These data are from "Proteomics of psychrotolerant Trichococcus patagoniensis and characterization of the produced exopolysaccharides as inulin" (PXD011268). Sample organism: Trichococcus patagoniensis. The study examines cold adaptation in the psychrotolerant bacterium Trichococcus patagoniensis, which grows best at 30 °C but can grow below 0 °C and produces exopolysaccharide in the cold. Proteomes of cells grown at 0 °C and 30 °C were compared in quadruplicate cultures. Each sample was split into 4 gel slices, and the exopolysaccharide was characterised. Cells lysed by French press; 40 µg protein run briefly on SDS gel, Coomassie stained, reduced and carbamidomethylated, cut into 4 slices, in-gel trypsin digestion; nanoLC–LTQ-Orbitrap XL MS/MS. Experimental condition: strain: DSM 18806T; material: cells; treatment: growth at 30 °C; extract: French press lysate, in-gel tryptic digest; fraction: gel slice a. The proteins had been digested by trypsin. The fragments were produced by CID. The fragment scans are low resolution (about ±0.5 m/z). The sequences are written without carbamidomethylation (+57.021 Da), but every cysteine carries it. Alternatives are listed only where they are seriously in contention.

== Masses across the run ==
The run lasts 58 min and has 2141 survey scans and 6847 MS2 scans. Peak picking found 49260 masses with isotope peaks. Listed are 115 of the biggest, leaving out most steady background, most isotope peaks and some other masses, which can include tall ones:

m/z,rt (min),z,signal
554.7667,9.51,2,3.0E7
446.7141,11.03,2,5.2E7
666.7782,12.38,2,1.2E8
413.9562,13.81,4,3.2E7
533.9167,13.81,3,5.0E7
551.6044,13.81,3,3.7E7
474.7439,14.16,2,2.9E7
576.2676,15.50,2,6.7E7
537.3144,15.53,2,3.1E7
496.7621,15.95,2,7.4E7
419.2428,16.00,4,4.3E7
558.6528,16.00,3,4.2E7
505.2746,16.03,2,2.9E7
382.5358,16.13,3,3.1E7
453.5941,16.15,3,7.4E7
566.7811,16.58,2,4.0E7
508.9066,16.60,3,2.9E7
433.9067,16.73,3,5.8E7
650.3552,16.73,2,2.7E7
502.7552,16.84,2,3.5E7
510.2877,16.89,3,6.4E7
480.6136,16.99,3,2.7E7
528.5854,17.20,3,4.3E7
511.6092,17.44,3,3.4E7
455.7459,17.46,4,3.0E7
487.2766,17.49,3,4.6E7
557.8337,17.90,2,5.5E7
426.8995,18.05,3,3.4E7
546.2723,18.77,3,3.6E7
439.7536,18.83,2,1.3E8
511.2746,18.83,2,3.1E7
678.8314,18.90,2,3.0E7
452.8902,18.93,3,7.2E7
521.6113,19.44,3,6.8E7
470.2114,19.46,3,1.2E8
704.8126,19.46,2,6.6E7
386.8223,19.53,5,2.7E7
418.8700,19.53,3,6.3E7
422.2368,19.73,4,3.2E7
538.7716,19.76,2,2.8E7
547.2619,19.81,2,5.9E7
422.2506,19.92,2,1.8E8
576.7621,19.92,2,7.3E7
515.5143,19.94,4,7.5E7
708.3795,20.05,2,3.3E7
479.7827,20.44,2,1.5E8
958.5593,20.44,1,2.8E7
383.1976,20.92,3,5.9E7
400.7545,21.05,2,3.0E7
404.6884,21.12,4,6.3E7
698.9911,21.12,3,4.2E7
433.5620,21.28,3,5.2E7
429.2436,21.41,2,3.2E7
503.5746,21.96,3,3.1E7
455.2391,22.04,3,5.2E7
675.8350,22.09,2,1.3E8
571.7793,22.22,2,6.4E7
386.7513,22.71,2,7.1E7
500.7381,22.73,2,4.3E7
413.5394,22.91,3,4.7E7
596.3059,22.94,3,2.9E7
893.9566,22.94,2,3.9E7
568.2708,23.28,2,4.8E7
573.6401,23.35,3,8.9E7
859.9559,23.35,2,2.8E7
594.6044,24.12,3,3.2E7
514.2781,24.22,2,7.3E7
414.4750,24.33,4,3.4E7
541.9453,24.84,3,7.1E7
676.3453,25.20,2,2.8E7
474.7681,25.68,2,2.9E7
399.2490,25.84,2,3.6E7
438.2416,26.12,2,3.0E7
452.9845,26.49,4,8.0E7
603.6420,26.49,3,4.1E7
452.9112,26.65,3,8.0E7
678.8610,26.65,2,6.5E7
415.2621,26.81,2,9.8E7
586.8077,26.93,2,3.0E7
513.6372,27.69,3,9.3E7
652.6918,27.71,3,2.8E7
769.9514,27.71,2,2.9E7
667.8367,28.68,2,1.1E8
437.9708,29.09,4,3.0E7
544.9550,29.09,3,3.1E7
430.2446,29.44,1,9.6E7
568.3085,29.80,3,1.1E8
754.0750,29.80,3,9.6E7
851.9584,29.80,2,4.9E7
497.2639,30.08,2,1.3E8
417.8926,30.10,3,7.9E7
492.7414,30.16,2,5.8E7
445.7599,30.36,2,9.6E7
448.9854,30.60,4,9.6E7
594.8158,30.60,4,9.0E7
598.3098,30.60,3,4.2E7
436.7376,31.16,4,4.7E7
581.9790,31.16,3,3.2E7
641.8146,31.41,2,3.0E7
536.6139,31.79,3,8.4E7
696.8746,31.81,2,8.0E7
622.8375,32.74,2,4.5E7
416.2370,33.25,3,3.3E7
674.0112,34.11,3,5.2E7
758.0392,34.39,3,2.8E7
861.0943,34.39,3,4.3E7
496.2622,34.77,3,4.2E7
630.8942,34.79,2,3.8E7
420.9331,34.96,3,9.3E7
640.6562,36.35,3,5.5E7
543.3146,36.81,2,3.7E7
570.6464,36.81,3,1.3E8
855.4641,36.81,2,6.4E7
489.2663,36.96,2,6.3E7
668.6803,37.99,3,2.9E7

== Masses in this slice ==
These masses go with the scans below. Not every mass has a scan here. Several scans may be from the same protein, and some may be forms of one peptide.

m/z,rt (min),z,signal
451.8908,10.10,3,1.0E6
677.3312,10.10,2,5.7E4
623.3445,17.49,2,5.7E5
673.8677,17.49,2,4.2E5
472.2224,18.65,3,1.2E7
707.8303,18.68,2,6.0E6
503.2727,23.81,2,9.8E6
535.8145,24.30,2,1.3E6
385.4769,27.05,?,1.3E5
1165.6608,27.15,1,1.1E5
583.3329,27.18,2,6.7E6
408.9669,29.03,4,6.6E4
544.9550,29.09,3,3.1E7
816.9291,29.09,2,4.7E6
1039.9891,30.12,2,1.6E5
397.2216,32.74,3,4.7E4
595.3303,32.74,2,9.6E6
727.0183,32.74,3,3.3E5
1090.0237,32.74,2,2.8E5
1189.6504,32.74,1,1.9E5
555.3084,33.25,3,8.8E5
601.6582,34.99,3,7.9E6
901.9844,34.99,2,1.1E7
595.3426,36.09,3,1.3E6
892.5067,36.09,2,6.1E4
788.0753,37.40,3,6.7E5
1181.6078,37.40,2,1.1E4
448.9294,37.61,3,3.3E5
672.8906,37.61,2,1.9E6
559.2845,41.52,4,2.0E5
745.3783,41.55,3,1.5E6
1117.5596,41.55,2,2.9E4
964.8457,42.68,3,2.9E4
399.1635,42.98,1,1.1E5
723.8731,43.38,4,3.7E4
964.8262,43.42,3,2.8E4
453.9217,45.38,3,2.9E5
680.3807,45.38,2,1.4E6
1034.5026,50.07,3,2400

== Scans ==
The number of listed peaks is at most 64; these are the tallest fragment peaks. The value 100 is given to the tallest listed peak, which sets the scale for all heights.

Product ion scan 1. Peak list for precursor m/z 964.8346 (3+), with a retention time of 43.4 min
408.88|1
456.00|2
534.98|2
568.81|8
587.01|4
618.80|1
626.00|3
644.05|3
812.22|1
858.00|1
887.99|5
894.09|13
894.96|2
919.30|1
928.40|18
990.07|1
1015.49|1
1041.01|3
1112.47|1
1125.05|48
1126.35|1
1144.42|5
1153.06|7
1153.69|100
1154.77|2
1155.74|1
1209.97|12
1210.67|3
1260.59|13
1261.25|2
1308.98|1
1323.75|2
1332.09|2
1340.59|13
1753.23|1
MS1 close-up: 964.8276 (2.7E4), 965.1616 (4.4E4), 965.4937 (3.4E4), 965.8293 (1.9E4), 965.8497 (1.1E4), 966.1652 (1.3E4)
Peptide candidates:
1. IVCTIGPASESVETLVKLM[Oxidation]NAGM[Oxidation]NVAR - 0.90
Assigned peaks: {"1041.01": "y19(2+)", "1125.05": "y21(2+)", "1153.69": "y22(2+)", "1209.97": "y23(2+)", "1260.59": "y24(2+)", "1340.59": "y25(2+)", "894.09": "y25(3+)"}

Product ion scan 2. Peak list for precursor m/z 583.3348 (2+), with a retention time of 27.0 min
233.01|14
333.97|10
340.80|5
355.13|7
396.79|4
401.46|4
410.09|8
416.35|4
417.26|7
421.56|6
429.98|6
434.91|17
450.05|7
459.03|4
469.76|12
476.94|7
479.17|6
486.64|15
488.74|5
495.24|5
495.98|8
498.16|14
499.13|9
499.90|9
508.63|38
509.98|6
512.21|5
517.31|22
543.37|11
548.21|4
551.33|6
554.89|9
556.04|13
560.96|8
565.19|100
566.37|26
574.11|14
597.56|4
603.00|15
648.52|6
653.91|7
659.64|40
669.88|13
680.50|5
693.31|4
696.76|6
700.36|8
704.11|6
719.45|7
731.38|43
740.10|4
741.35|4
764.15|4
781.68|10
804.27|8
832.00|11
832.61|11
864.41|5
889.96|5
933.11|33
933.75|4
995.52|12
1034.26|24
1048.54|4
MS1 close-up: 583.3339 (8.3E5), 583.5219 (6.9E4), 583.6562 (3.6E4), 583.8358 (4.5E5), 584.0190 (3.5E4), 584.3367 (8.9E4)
Peptide candidates:
1. GIIYRGATTTI - 0.99
Assigned peaks: {"233.01": "y2", "333.97": "y3", "434.91": "y4", "995.52": "y9", "498.16": "y9(2+)", "554.89": "y10(2+)", "603.00": "b5", "731.38": "b7", "832.00": "b8", "933.11": "b9", "1034.26": "b10", "804.27": "a8", "574.11": "precursor-H2O(2+)"}

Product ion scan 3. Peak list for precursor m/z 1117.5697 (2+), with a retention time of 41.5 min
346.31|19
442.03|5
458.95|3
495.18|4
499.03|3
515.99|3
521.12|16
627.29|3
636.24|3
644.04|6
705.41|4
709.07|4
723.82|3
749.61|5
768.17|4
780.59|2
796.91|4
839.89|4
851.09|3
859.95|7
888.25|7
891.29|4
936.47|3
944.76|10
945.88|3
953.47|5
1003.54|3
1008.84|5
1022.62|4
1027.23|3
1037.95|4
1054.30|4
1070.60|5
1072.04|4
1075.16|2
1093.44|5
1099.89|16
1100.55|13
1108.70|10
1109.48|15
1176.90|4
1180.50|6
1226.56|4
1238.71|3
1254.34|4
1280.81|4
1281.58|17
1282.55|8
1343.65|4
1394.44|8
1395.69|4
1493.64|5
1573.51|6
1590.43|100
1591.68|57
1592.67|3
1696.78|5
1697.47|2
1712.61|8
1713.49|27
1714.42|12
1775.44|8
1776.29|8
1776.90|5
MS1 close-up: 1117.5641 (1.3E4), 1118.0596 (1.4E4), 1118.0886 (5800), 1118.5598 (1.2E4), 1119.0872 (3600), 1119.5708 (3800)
Peptide candidates:
1. CNALGKPVITATQMLDSMQR - 0.99
Assigned peaks: {"521.12": "y4", "636.24": "y5", "1109.48": "y9", "1180.50": "y10", "1281.58": "y11", "1493.64": "y13", "1590.43": "y14", "859.95": "y15(2+)", "944.76": "y17(2+)", "346.31": "b3", "515.99": "b5", "953.47": "b9", "1226.56": "b12", "442.03": "b4-NH3", "499.03": "b5-NH3", "627.29": "b6-NH3", "936.47": "b9-NH3", "1696.78": "b16-NH3", "1108.70": "precursor-H2O(2+)", "1282.55": "y11 iso1"}

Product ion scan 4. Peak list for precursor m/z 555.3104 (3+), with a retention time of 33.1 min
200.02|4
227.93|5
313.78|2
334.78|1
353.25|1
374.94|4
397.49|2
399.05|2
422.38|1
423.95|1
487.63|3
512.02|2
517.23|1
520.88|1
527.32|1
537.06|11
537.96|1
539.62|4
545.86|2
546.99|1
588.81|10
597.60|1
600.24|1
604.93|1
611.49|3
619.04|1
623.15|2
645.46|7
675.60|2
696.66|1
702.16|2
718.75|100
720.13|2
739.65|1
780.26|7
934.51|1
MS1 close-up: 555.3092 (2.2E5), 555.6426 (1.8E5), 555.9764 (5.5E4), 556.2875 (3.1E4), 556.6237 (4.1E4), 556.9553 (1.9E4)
Peptide candidates:
1. NIFIPGKGDVIEYAK - 0.90
Assigned peaks: {"588.81": "y11(2+)", "645.46": "y12(2+)", "718.75": "y13(2+)", "227.93": "b2", "374.94": "b3"}

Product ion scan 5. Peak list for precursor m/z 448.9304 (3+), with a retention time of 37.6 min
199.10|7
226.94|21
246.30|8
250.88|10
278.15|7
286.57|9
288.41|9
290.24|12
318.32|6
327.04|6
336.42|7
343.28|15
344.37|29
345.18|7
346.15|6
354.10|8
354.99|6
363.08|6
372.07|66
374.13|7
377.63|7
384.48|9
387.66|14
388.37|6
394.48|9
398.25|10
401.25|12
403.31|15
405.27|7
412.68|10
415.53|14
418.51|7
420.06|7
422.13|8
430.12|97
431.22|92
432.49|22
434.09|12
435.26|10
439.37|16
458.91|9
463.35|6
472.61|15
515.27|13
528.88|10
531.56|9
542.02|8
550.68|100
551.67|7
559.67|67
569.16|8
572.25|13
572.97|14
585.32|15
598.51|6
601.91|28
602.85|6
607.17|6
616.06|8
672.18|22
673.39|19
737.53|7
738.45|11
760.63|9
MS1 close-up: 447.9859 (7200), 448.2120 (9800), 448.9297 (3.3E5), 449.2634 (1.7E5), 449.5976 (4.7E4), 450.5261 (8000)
Peptide candidates:
1. IIVSCVASNILR - 0.99
Assigned peaks: {"401.25": "y3", "515.27": "y4", "559.67": "y10(2+)", "226.94": "b2", "572.97": "b5", "672.18": "b6", "372.07": "b7(2+)", "415.53": "b8(2+)", "472.61": "b9(2+)", "550.68": "y10-H2O(2+)", "199.10": "a2"}

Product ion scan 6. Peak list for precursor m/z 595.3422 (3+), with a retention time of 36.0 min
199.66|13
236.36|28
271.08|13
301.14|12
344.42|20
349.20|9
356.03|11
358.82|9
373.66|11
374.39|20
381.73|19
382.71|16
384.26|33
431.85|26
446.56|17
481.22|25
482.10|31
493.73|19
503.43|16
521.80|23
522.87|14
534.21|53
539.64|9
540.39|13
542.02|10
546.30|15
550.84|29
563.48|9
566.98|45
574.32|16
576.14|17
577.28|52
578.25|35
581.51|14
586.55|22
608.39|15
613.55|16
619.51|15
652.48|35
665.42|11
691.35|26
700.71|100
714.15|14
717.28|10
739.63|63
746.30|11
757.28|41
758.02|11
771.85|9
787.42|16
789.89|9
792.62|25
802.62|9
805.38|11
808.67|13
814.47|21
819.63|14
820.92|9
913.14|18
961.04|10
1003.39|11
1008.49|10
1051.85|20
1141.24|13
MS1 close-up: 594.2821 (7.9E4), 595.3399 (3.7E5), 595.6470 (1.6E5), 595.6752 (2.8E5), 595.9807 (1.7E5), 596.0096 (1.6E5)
Peptide candidates:
1. GVNLPGIKTNFPGLTQK - 0.99
Assigned peaks: {"546.30": "y5", "503.43": "y9(2+)", "566.98": "y10(2+)", "652.48": "y12(2+)", "700.71": "y13(2+)", "757.28": "y14(2+)", "814.47": "y15(2+)", "271.08": "b3", "384.26": "b4", "481.22": "b5", "819.63": "b16(2+)"}

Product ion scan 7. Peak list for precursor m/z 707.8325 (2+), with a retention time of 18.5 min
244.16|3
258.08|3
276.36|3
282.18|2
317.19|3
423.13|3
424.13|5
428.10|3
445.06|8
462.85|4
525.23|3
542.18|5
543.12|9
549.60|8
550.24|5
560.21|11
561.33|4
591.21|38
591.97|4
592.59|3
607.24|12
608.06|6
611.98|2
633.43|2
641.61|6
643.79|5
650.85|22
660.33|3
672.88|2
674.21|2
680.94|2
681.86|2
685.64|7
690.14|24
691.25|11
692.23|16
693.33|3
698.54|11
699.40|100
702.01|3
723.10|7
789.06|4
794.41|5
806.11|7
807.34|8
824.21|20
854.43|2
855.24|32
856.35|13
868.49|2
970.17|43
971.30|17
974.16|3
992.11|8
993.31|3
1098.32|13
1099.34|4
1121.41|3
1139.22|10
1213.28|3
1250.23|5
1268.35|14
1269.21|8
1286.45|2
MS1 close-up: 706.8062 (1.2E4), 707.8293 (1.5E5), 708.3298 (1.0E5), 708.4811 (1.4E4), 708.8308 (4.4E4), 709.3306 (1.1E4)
Peptide candidates:
1. NSDKDYTPAFEK - 0.99
Assigned peaks: {"423.13": "y3", "591.21": "y5", "692.23": "y6", "855.24": "y7", "970.17": "y8", "1098.32": "y9", "549.60": "y9(2+)", "607.24": "y10(2+)", "650.85": "y11(2+)", "445.06": "b4", "560.21": "b5", "723.10": "b6", "824.21": "b7", "992.11": "b9", "1139.22": "b10", "1268.35": "b11", "674.21": "y6-H2O", "542.18": "b5-H2O", "543.12": "b5-NH3", "806.11": "b7-H2O", "974.16": "b9-H2O", "1121.41": "b10-H2O", "698.54": "precursor-H2O(2+)", "561.33": "b5 iso1", "693.33": "y6 iso1", "856.35": "y7 iso1", "971.30": "y8 iso1", "993.31": "b9 iso1", "1099.34": "y9 iso1", "1269.21": "b11 iso1"}

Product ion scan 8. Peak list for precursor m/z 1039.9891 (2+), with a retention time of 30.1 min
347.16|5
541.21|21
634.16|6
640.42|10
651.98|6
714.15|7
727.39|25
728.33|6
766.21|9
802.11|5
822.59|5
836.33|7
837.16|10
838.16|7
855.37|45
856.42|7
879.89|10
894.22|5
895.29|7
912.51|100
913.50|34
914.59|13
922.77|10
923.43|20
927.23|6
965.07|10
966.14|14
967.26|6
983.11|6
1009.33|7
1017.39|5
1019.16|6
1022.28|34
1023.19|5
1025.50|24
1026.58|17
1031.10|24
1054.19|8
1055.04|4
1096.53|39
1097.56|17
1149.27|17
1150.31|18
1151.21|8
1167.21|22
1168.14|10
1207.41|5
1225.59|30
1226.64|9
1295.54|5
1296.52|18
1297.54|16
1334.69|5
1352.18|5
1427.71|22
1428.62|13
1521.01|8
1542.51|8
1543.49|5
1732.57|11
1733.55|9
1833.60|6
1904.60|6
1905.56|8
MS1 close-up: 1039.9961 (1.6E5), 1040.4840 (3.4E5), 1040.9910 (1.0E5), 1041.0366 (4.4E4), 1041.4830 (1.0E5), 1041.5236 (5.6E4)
Peptide candidates:
1. AYSNTDMAEAIGQSVGHTAR - 0.99
Assigned peaks: {"347.16": "y3", "541.21": "y5", "640.42": "y6", "727.39": "y7", "855.37": "y8", "912.51": "y9", "1025.50": "y10", "1096.53": "y11", "1225.59": "y12", "1296.52": "y13", "1427.71": "y14", "1542.51": "y15", "822.59": "y16(2+)", "879.89": "y17(2+)", "923.43": "y18(2+)", "651.98": "b6", "983.11": "b9", "1054.19": "b10", "1167.21": "b11", "1732.57": "b17", "1833.60": "b18", "1904.60": "b19", "895.29": "y9-NH3", "634.16": "b6-H2O", "766.21": "b7-NH3", "836.33": "b8-H2O", "837.16": "b8-NH3", "965.07": "b9-H2O", "966.14": "b9-NH3", "1149.27": "b11-H2O", "1150.31": "b11-NH3", "1207.41": "b12-NH3", "1334.69": "b13-H2O", "1031.10": "precursor-H2O(2+)", "728.33": "y7 iso1", "838.16": "b8-NH3 iso1", "856.42": "y8 iso1", "913.50": "y9 iso1", "967.26": "b9-NH3 iso1", "1026.58": "y10 iso1", "1055.04": "b10 iso1", "1097.56": "y11 iso1", "1151.21": "b11-NH3 iso1", "1168.14": "b11 iso1", "1226.64": "y12 iso1", "1297.54": "y13 iso1", "1428.62": "y14 iso1", "1543.49": "y15 iso1", "1733.55": "b17 iso1", "1905.56": "b19 iso1"}

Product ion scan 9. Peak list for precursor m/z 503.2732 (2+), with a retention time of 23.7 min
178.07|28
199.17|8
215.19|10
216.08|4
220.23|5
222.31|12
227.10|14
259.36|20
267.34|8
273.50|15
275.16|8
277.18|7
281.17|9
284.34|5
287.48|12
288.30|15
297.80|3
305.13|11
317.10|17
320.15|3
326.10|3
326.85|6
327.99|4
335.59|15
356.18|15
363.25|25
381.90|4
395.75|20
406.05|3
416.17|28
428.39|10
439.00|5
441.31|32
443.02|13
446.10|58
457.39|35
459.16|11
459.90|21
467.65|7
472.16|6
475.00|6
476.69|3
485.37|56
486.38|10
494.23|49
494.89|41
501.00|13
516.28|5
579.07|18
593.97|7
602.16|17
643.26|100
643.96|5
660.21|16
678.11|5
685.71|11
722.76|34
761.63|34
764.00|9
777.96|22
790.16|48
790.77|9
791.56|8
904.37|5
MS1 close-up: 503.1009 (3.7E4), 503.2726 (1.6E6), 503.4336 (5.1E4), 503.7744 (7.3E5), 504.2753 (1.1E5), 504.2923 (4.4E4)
Peptide candidates:
1. TNFPGLTQK - 0.90
Assigned peaks: {"275.16": "y2", "273.50": "y5(2+)", "643.26": "y6", "790.16": "y7", "395.75": "y7(2+)", "904.37": "y8", "363.25": "b3", "459.90": "b4", "472.16": "y4-NH3", "443.02": "b4-NH3", "494.23": "precursor-H2O(2+)"}

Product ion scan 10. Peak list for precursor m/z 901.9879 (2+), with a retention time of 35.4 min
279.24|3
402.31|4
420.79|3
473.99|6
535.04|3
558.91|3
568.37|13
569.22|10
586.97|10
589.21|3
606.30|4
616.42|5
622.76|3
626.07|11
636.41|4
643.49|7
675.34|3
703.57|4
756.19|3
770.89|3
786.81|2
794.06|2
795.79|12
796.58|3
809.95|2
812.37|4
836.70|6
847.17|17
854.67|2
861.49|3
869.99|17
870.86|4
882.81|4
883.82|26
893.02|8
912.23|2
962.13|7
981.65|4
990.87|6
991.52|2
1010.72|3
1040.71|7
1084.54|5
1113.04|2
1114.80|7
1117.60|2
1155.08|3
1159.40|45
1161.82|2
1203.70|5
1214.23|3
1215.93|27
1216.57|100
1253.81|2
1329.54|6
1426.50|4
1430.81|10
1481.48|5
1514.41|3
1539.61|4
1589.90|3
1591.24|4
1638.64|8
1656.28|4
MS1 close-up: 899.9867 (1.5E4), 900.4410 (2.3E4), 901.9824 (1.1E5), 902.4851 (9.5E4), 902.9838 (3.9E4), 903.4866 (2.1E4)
Peptide candidates:
1. IVCTIGPASESVETLVK - 0.90
Assigned peaks: {"589.21": "y5", "991.52": "y9", "1159.40": "y11", "1216.57": "y12", "1329.54": "y13", "1430.81": "y14", "795.79": "y15(2+)", "473.99": "b4", "586.97": "b5", "812.37": "b8", "626.07": "b6-H2O", "1426.50": "b14-H2O", "1539.61": "b15-H2O", "1638.64": "b16-H2O"}

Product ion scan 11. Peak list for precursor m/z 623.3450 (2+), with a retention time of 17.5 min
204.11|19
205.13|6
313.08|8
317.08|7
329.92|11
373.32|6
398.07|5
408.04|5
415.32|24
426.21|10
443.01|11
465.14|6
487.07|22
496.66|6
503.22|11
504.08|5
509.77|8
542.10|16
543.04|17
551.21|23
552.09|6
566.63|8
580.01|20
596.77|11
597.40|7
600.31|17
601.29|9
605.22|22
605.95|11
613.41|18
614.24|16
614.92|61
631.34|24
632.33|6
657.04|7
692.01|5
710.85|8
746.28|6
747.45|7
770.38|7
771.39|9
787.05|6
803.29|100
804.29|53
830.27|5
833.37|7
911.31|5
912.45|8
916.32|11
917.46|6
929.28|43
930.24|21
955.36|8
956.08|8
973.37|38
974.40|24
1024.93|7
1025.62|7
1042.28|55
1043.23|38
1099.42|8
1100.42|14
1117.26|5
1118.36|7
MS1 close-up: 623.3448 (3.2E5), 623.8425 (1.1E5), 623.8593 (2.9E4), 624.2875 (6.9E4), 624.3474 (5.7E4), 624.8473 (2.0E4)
Peptide candidates:
1. SGQGIGDKSVIGK - 0.99
Assigned peaks: {"204.11": "y2", "317.08": "y3", "503.22": "y5", "631.34": "y6", "746.28": "y7", "803.29": "y8", "916.32": "y9", "973.37": "y10", "487.07": "y10(2+)", "551.21": "y11(2+)", "329.92": "b4", "443.01": "b5", "830.27": "b9", "929.28": "b10", "1042.28": "b11", "1099.42": "b12", "398.07": "y4-H2O", "955.36": "y10-H2O", "911.31": "b10-H2O", "632.33": "y6 iso1", "804.29": "y8 iso1", "917.46": "y9 iso1", "930.24": "b10 iso1", "974.40": "y10 iso1", "1043.23": "b11 iso1"}

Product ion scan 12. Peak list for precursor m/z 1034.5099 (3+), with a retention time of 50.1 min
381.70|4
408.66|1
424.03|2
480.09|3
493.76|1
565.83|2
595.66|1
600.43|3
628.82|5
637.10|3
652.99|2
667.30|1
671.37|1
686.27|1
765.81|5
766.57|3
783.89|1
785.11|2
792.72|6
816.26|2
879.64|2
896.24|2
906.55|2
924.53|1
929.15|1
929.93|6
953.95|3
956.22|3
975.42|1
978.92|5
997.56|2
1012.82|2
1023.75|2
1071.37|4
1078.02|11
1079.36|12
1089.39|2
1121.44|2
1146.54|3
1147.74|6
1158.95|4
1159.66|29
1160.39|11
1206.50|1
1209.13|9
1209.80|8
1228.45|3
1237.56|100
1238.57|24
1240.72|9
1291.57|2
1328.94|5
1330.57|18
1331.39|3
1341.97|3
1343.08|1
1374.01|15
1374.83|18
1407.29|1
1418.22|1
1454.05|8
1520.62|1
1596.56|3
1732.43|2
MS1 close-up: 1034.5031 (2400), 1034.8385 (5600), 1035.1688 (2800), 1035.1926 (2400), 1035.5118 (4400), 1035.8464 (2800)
Peptide candidates:
1. GLALSWGVYPFVTEKPDSTDEM[Oxidation]MELAAK - 0.45
2. GLALSWGVYPFVTEKPDSTDEMM[Oxidation]ELAAK - 0.45
Same sequence; the site is what is uncertain.
Assigned peaks (first sequence): {"956.22": "y17(2+)", "1078.02": "y19(2+)", "1159.66": "y20(2+)", "1209.13": "y21(2+)", "1237.56": "y22(2+)", "1330.57": "y23(2+)", "1374.01": "y24(2+)", "600.43": "a6"}

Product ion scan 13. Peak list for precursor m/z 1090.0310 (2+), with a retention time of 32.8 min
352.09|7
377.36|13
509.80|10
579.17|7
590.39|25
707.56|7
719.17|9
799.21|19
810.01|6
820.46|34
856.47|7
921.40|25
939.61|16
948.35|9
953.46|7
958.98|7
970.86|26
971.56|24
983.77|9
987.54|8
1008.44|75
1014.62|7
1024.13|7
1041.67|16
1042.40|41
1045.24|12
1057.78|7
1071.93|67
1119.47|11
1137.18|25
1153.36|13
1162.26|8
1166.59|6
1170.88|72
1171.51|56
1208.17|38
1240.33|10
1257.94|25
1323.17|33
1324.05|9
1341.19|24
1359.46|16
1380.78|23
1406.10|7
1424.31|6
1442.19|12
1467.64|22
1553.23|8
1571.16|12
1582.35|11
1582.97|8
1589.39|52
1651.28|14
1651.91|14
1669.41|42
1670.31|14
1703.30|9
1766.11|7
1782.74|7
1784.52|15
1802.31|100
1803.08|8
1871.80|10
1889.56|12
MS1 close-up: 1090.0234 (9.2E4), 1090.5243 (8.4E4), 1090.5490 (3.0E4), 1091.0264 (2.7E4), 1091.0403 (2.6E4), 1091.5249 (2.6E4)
Peptide candidates:
1. VLALLSDSGDAESTTENVSDR - 0.99
Assigned peaks: {"377.36": "y3", "590.39": "y5", "719.17": "y6", "820.46": "y7", "921.40": "y8", "1008.44": "y9", "1137.18": "y10", "1208.17": "y11", "1323.17": "y12", "1467.64": "y14", "1582.35": "y15", "1669.41": "y16", "1782.74": "y17", "948.35": "y18(2+)", "983.77": "y19(2+)", "799.21": "b8", "856.47": "b9", "971.56": "b10", "1042.40": "b11", "1171.51": "b12", "1359.46": "b14", "1589.39": "b16", "1889.56": "b19", "1119.47": "y10-H2O", "939.61": "y18-H2O(2+)", "579.17": "b6-H2O", "953.46": "b10-H2O", "1153.36": "b12-H2O", "1240.33": "b13-H2O", "1871.80": "b19-H2O", "1014.62": "a11", "1324.05": "y12 iso1", "1670.31": "y16 iso1"}

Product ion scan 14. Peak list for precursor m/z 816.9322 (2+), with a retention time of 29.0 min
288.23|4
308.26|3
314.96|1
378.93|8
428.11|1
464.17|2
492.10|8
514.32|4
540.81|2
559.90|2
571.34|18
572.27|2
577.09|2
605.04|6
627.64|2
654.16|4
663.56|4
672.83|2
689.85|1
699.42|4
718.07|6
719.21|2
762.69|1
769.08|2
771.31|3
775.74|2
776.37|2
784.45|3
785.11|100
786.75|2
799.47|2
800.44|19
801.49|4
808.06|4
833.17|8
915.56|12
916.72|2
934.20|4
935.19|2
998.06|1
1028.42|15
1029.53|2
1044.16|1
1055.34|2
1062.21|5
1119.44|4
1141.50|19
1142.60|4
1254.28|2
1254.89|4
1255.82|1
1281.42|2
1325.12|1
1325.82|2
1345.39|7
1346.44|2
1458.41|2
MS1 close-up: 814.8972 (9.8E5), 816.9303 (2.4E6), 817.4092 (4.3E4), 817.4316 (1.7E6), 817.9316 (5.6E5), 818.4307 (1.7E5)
Peptide candidates:
1. M[Oxidation]CAILLDTKGPEIR - 0.99
Assigned peaks: {"288.23": "y2", "514.32": "y4", "699.42": "y6", "800.44": "y7", "915.56": "y8", "1028.42": "y9", "1141.50": "y10", "663.56": "y12(2+)", "378.93": "b3", "492.10": "b4", "605.04": "b5", "718.07": "b6", "833.17": "b7", "934.20": "b8", "1062.21": "b9", "1119.44": "b10", "1345.39": "b12", "571.34": "y5 or y10(2+)", "719.21": "b6 iso1", "801.49": "y7 iso1", "916.72": "y8 iso1", "935.19": "b8 iso1", "1029.53": "y9 iso1", "1142.60": "y10 iso1", "1346.44": "b12 iso1"}

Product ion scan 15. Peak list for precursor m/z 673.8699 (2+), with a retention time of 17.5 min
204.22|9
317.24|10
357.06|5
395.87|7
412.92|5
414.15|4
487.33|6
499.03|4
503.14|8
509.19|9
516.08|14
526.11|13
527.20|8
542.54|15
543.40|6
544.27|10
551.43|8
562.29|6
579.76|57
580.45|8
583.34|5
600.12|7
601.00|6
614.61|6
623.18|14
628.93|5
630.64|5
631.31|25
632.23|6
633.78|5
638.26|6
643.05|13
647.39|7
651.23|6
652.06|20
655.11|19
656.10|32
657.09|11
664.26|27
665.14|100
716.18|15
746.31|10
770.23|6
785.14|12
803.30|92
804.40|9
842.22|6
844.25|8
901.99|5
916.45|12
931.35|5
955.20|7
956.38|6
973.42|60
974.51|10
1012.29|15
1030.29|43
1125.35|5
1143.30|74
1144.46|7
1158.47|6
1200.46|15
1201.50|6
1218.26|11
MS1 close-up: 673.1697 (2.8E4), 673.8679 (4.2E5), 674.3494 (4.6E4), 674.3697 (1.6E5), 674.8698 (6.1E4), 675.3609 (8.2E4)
Against scan 11, this peptide measures about 101.05 Da heavier. The two peak together, so the shorter may have broken off the longer in the ion source. Shared peaks include that scan's y5, y6, y7, y8, y9, y10, y10(2+) and y11(2+). Shifted by that mass: that scan's b5 to 544.27 (b6 here), b9 to 931.35 (b10 here), b10 to 1030.29 (b11 here), b11 to 1143.30 (b12 here), b12 to 1200.46 (b13 here).
Peptide candidates:
1. TSGQGIGDKSVIGK - 0.99
Assigned peaks: {"317.24": "y3", "503.14": "y5", "631.31": "y6", "746.31": "y7", "803.30": "y8", "916.45": "y9", "973.42": "y10", "487.33": "y10(2+)", "551.43": "y11(2+)", "1158.47": "y12", "579.76": "y12(2+)", "623.18": "y13(2+)", "544.27": "b6", "716.18": "b8", "844.25": "b9", "931.35": "b10", "1030.29": "b11", "1143.30": "b12", "1200.46": "b13", "357.06": "b4-NH3", "412.92": "b5-H2O", "526.11": "b6-H2O", "1012.29": "b11-H2O", "516.08": "a6 or b11(2+)", "665.14": "precursor-H2O(2+)", "632.23": "y6 iso1", "804.40": "y8 iso1", "974.51": "y10 iso1", "1144.46": "b12 iso1", "1201.50": "b13 iso1"}

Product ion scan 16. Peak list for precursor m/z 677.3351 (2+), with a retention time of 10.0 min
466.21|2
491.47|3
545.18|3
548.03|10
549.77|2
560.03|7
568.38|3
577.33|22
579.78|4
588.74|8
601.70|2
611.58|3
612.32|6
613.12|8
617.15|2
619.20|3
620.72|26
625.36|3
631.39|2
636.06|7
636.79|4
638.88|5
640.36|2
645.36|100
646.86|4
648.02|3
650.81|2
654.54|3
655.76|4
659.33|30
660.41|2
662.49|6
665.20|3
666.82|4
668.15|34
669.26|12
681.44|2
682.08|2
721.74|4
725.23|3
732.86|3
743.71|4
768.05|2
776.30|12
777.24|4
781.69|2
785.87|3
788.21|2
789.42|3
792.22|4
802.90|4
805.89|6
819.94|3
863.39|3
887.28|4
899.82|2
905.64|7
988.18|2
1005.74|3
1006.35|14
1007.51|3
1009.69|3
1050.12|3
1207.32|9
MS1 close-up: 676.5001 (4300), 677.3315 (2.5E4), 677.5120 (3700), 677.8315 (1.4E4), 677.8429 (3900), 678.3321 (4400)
Peptide candidates:
1. ISM[Oxidation]TEVEGTKDK - 0.99
Assigned peaks: {"548.03": "y5", "776.30": "y7", "1006.35": "y9", "577.33": "y10(2+)", "620.72": "y11(2+)", "1207.32": "b11", "887.28": "y8-H2O", "560.03": "b5-H2O", "788.21": "b7-H2O", "668.15": "precursor-H2O(2+)", "777.24": "y7 iso1", "1007.51": "y9 iso1"}

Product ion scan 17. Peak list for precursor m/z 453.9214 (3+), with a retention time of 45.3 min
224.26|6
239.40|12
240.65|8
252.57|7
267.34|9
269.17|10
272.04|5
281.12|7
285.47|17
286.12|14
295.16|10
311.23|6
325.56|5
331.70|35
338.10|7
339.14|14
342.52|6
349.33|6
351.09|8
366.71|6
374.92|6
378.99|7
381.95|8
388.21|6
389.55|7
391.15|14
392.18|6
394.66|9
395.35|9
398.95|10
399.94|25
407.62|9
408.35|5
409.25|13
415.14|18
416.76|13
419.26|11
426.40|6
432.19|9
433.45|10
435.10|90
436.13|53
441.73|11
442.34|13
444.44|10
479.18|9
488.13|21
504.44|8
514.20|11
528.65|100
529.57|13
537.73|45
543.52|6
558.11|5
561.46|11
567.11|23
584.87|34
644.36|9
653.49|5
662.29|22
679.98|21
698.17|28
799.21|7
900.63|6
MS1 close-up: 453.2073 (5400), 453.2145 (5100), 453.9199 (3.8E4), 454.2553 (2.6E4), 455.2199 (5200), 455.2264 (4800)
Peptide candidates:
1. DGIVSLITGETVR - 0.99
Assigned peaks: {"252.57": "y4(2+)", "281.12": "y5(2+)", "662.29": "y6", "331.70": "y6(2+)", "388.21": "y7(2+)", "488.13": "y9(2+)", "537.73": "y10(2+)", "286.12": "b3", "698.17": "b7", "799.21": "b8", "528.65": "y10-H2O(2+)", "391.15": "b8-H2O(2+)"}

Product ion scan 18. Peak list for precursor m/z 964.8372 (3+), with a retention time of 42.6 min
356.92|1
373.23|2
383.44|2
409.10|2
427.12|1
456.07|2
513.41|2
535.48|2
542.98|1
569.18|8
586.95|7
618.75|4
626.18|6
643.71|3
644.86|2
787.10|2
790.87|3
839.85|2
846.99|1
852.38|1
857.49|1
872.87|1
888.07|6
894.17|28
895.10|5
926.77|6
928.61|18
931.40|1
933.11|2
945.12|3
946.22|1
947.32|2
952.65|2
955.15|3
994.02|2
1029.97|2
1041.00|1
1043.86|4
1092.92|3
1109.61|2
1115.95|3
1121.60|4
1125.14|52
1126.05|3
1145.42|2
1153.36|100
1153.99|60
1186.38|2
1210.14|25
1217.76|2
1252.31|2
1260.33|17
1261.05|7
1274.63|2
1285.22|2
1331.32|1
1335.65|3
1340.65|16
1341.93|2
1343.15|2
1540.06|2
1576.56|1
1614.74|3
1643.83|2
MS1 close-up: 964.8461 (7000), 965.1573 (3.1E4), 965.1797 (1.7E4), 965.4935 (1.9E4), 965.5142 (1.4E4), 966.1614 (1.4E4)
Same precursor as scan 1. The peaks in common include scan 1's y21(2+), y22(2+), y23(2+), y24(2+), y25(2+) and y25(3+).
Peptide candidates:
1. IVCTIGPASESVETLVKLM[Oxidation]NAGM[Oxidation]NVAR - 0.99
Assigned peaks: {"618.75": "y11(2+)", "1335.65": "y12", "933.11": "y17(2+)", "1125.14": "y21(2+)", "1153.36": "y22(2+)", "1210.14": "y23(2+)", "1260.33": "y24(2+)", "1340.65": "y25(2+)", "894.17": "y25(3+)", "456.07": "b4-H2O", "569.18": "b5-H2O", "626.18": "b6-H2O"}

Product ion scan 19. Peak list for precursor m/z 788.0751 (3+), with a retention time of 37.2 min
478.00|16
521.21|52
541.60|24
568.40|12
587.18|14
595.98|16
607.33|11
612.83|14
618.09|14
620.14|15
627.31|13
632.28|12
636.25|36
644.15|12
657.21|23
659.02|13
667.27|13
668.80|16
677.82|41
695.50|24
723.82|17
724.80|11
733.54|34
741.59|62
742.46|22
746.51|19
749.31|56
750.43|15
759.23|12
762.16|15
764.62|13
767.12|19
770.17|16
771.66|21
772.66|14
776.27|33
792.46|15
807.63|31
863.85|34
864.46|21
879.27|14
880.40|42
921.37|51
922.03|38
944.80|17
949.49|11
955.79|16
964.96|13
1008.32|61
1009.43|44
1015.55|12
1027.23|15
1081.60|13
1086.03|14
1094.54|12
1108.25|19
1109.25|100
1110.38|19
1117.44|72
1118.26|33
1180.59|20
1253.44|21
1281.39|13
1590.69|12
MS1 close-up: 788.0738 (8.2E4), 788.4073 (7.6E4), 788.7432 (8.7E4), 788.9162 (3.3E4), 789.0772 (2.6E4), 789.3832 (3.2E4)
Against scan 3, the neutral mass is about 128.08 Da heavier. Shared peaks include scan 3's y4, y5, y9, y10, y11 and y14. Shifted by that mass: that scan's b5 to 644.15 (b6 here), b9 to 1081.60 (b10 here).
Peptide candidates:
1. KCNALGKPVITATQMLDSMQR - 0.99
Assigned peaks: {"521.21": "y4", "636.25": "y5", "749.31": "y6", "880.40": "y7", "1008.32": "y8", "1109.25": "y9", "1180.59": "y10", "1281.39": "y11", "1590.69": "y14", "1117.44": "y20(2+)", "587.18": "b5", "644.15": "b6", "1081.60": "b10", "541.60": "b10(2+)", "677.82": "b13(2+)", "741.59": "b14(2+)", "807.63": "b15(2+)", "863.85": "b16(2+)", "921.37": "b17(2+)", "964.96": "b18(2+)", "1094.54": "b20(2+)", "668.80": "b13-H2O(2+)", "627.31": "b12(2+) or b6-NH3", "750.43": "y6 iso1", "1009.43": "y8 iso1", "1110.38": "y9 iso1"}

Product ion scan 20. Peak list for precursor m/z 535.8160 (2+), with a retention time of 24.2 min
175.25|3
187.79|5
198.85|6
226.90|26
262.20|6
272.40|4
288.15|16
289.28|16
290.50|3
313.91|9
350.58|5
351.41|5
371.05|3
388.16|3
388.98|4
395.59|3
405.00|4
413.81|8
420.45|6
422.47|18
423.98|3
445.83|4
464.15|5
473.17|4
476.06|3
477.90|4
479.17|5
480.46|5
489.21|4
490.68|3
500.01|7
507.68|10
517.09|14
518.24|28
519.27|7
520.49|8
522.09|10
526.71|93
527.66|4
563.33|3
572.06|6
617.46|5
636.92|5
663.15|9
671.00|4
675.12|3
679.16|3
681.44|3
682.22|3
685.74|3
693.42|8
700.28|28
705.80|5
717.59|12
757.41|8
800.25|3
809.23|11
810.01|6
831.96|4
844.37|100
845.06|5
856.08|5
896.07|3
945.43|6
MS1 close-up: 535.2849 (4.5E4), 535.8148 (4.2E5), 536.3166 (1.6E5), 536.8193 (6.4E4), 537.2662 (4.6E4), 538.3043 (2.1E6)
Peptide candidates:
1. ILSGPEIVSR - 0.99
Assigned peaks: {"700.28": "y6", "757.41": "y7", "844.37": "y8", "422.47": "y8(2+)", "226.90": "b2", "313.91": "b3", "371.05": "b4", "809.23": "b8", "526.71": "precursor-H2O(2+)"}

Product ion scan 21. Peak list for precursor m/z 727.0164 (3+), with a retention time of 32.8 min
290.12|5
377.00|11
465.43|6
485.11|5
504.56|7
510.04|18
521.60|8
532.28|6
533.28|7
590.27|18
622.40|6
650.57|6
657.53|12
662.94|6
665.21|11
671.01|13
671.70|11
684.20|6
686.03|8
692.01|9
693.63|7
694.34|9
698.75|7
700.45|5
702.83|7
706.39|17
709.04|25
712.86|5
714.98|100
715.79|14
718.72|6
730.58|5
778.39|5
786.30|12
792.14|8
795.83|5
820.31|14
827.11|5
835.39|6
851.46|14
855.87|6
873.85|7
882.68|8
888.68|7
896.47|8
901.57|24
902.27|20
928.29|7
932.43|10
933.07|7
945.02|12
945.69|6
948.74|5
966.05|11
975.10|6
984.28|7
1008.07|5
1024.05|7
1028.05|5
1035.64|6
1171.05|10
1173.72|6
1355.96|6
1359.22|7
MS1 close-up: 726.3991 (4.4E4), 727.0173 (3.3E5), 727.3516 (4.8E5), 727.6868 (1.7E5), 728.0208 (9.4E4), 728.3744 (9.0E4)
Same neutral mass as scan 13, at another charge and at about the same time. Shared peaks include that scan's y3, y5 and y7.
Peptide candidates:
1. VLALLSDSGDAESTTENVSDR - 0.99
Assigned peaks: {"290.12": "y2", "377.00": "y3", "590.27": "y5", "820.31": "y7", "835.39": "y16(2+)", "510.04": "b5", "902.27": "b18(2+)", "694.34": "b7-H2O", "786.30": "b16-H2O(2+)", "671.70": "b14-H2O(2+) or b14-NH3(2+)"}

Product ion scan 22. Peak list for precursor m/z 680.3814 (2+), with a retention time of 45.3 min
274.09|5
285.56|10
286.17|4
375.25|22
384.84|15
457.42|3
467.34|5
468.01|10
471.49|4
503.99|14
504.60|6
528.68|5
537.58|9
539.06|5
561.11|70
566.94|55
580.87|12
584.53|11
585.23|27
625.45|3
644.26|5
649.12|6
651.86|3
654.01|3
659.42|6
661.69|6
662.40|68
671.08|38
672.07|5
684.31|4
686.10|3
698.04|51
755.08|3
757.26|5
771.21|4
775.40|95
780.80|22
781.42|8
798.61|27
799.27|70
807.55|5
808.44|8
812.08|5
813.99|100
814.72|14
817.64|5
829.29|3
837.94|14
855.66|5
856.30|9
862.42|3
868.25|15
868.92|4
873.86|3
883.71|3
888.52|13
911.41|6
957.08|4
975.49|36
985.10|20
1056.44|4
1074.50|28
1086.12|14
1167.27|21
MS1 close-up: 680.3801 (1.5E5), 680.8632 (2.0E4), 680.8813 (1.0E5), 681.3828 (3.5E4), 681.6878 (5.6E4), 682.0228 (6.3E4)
The same neutral mass as scan 17, in a different charge state and at about the same time. The peaks in common include scan 17's b3, b7, b8, y6 and y10(2+).
Peptide candidates:
1. DGIVSLITGETVR - 0.99
Assigned peaks: {"274.09": "y2", "375.25": "y3", "503.99": "y4", "561.11": "y5", "662.40": "y6", "775.40": "y7", "888.52": "y8", "975.49": "y9", "1074.50": "y10", "537.58": "y10(2+)", "286.17": "b3", "384.84": "b4", "585.23": "b6", "698.04": "b7", "799.27": "b8", "856.30": "b9", "644.26": "y6-H2O", "757.26": "y7-H2O", "1056.44": "y10-H2O", "781.42": "b8-H2O", "671.08": "precursor-H2O(2+)"}

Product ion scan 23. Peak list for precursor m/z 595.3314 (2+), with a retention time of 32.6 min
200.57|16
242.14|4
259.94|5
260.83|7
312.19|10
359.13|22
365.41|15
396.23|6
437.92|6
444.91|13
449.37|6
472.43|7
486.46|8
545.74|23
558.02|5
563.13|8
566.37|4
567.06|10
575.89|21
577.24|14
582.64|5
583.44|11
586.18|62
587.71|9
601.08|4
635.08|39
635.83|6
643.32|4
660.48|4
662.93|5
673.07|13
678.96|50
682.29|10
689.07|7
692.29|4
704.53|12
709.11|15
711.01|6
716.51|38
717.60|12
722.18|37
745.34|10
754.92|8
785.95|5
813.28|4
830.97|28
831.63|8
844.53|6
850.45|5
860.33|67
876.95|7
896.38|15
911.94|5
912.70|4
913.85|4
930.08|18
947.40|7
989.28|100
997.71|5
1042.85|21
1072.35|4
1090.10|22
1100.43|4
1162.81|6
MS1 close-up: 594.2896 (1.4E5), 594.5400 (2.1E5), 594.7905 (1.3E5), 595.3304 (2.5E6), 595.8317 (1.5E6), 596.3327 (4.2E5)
Peptide candidates:
1. VTEDCILVLK - 0.99
Assigned peaks: {"259.94": "y2", "359.13": "y3", "745.34": "y6", "860.33": "y7", "989.28": "y8", "1090.10": "y9", "545.74": "y9(2+)", "444.91": "b4", "830.97": "b7", "930.08": "b8", "1072.35": "y9-H2O", "813.28": "b7-H2O", "586.18": "precursor-H2O(2+)"}

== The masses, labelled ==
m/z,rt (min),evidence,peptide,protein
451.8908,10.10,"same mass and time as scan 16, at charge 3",ISM[Oxidation]TEVEGTKDK,Pyruvate kinase (A0A2T5ILI6)
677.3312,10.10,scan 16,ISM[Oxidation]TEVEGTKDK,Pyruvate kinase (A0A2T5ILI6)
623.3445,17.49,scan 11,SGQGIGDKSVIGK,Pyruvate kinase (A0A2T5ILI6)
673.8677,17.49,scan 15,TSGQGIGDKSVIGK,Pyruvate kinase (A0A2T5ILI6)
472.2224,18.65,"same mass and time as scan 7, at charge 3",NSDKDYTPAFEK,Pyruvate kinase (A0A2T5ILI6)
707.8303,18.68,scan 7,NSDKDYTPAFEK,Pyruvate kinase (A0A2T5ILI6)
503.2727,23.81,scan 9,TNFPGLTQK,Pyruvate kinase (A0A2T5ILI6)
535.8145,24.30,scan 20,ILSGPEIVSR,rnj
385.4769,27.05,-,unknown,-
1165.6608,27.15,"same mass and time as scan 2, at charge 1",GIIYRGATTTI,Pyruvate kinase (A0A2T5ILI6)
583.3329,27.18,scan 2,GIIYRGATTTI,Pyruvate kinase (A0A2T5ILI6)
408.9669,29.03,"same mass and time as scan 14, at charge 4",M[Oxidation]CAILLDTKGPEIR,Pyruvate kinase (A0A2T5ILI6)
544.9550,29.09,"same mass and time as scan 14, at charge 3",M[Oxidation]CAILLDTKGPEIR,Pyruvate kinase (A0A2T5ILI6)
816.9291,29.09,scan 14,M[Oxidation]CAILLDTKGPEIR,Pyruvate kinase (A0A2T5ILI6)
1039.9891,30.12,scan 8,AYSNTDMAEAIGQSVGHTAR,Pyruvate kinase (A0A2T5ILI6)
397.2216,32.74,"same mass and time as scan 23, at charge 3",VTEDCILVLK,Pyruvate kinase (A0A2T5ILI6)
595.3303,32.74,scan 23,VTEDCILVLK,Pyruvate kinase (A0A2T5ILI6)
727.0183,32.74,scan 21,VLALLSDSGDAESTTENVSDR,rnj
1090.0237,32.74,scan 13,VLALLSDSGDAESTTENVSDR,rnj
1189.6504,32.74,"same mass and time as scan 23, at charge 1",VTEDCILVLK,Pyruvate kinase (A0A2T5ILI6)
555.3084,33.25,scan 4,NIFIPGKGDVIEYAK,rnj
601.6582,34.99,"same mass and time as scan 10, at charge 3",IVCTIGPASESVETLVK,Pyruvate kinase (A0A2T5ILI6)
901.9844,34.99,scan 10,IVCTIGPASESVETLVK,Pyruvate kinase (A0A2T5ILI6)
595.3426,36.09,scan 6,GVNLPGIKTNFPGLTQK,Pyruvate kinase (A0A2T5ILI6)
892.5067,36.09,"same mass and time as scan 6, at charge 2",GVNLPGIKTNFPGLTQK,Pyruvate kinase (A0A2T5ILI6)
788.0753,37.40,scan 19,KCNALGKPVITATQMLDSMQR,Pyruvate kinase (A0A2T5ILI6)
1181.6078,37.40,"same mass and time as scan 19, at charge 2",KCNALGKPVITATQMLDSMQR,Pyruvate kinase (A0A2T5ILI6)
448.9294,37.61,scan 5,IIVSCVASNILR,rnj
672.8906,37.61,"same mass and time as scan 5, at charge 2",IIVSCVASNILR,rnj
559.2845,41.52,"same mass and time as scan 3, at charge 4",CNALGKPVITATQMLDSMQR,Pyruvate kinase (A0A2T5ILI6)
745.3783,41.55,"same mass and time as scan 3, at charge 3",CNALGKPVITATQMLDSMQR,Pyruvate kinase (A0A2T5ILI6)
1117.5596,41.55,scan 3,CNALGKPVITATQMLDSMQR,Pyruvate kinase (A0A2T5ILI6)
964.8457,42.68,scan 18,IVCTIGPASESVETLVKLM[Oxidation]NAGM[Oxidation]NVAR,Pyruvate kinase (A0A2T5ILI6)
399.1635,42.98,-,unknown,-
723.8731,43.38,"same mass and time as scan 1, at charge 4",IVCTIGPASESVETLVKLM[Oxidation]NAGM[Oxidation]NVAR,Pyruvate kinase (A0A2T5ILI6)
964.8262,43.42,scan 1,IVCTIGPASESVETLVKLM[Oxidation]NAGM[Oxidation]NVAR,Pyruvate kinase (A0A2T5ILI6)
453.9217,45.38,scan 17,DGIVSLITGETVR,Pyruvate kinase (A0A2T5ILI6)
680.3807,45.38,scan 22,DGIVSLITGETVR,Pyruvate kinase (A0A2T5ILI6)
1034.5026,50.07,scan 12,GLALSWGVYPFVTEKPDSTDEM[Oxidation]MELAAK (site uncertain),Pyruvate kinase (A0A2T5ILI6)

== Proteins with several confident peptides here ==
- Scans 1, 2, 3, 6, 7, 8, 9, 10, 11, 12, 14, 15, 16, 17, 18, 19, 22 and 23: 16 peptides of Pyruvate kinase (C8U37_10753, A0A2T5ILI6). These scans cover residues 6-32, 60-73, 79-103, 157-173, 266-286, 349-368, 409-436, 477-490, 504-525 and 575-585 of its 585 residues.
- Scans 4, 5, 13, 20 and 21: 4 peptides of Ribonuclease J (rnj, A0A2T5IRE2). These scans cover residues 186-206, 223-234, 409-423 and 477-486 of its 559 residues.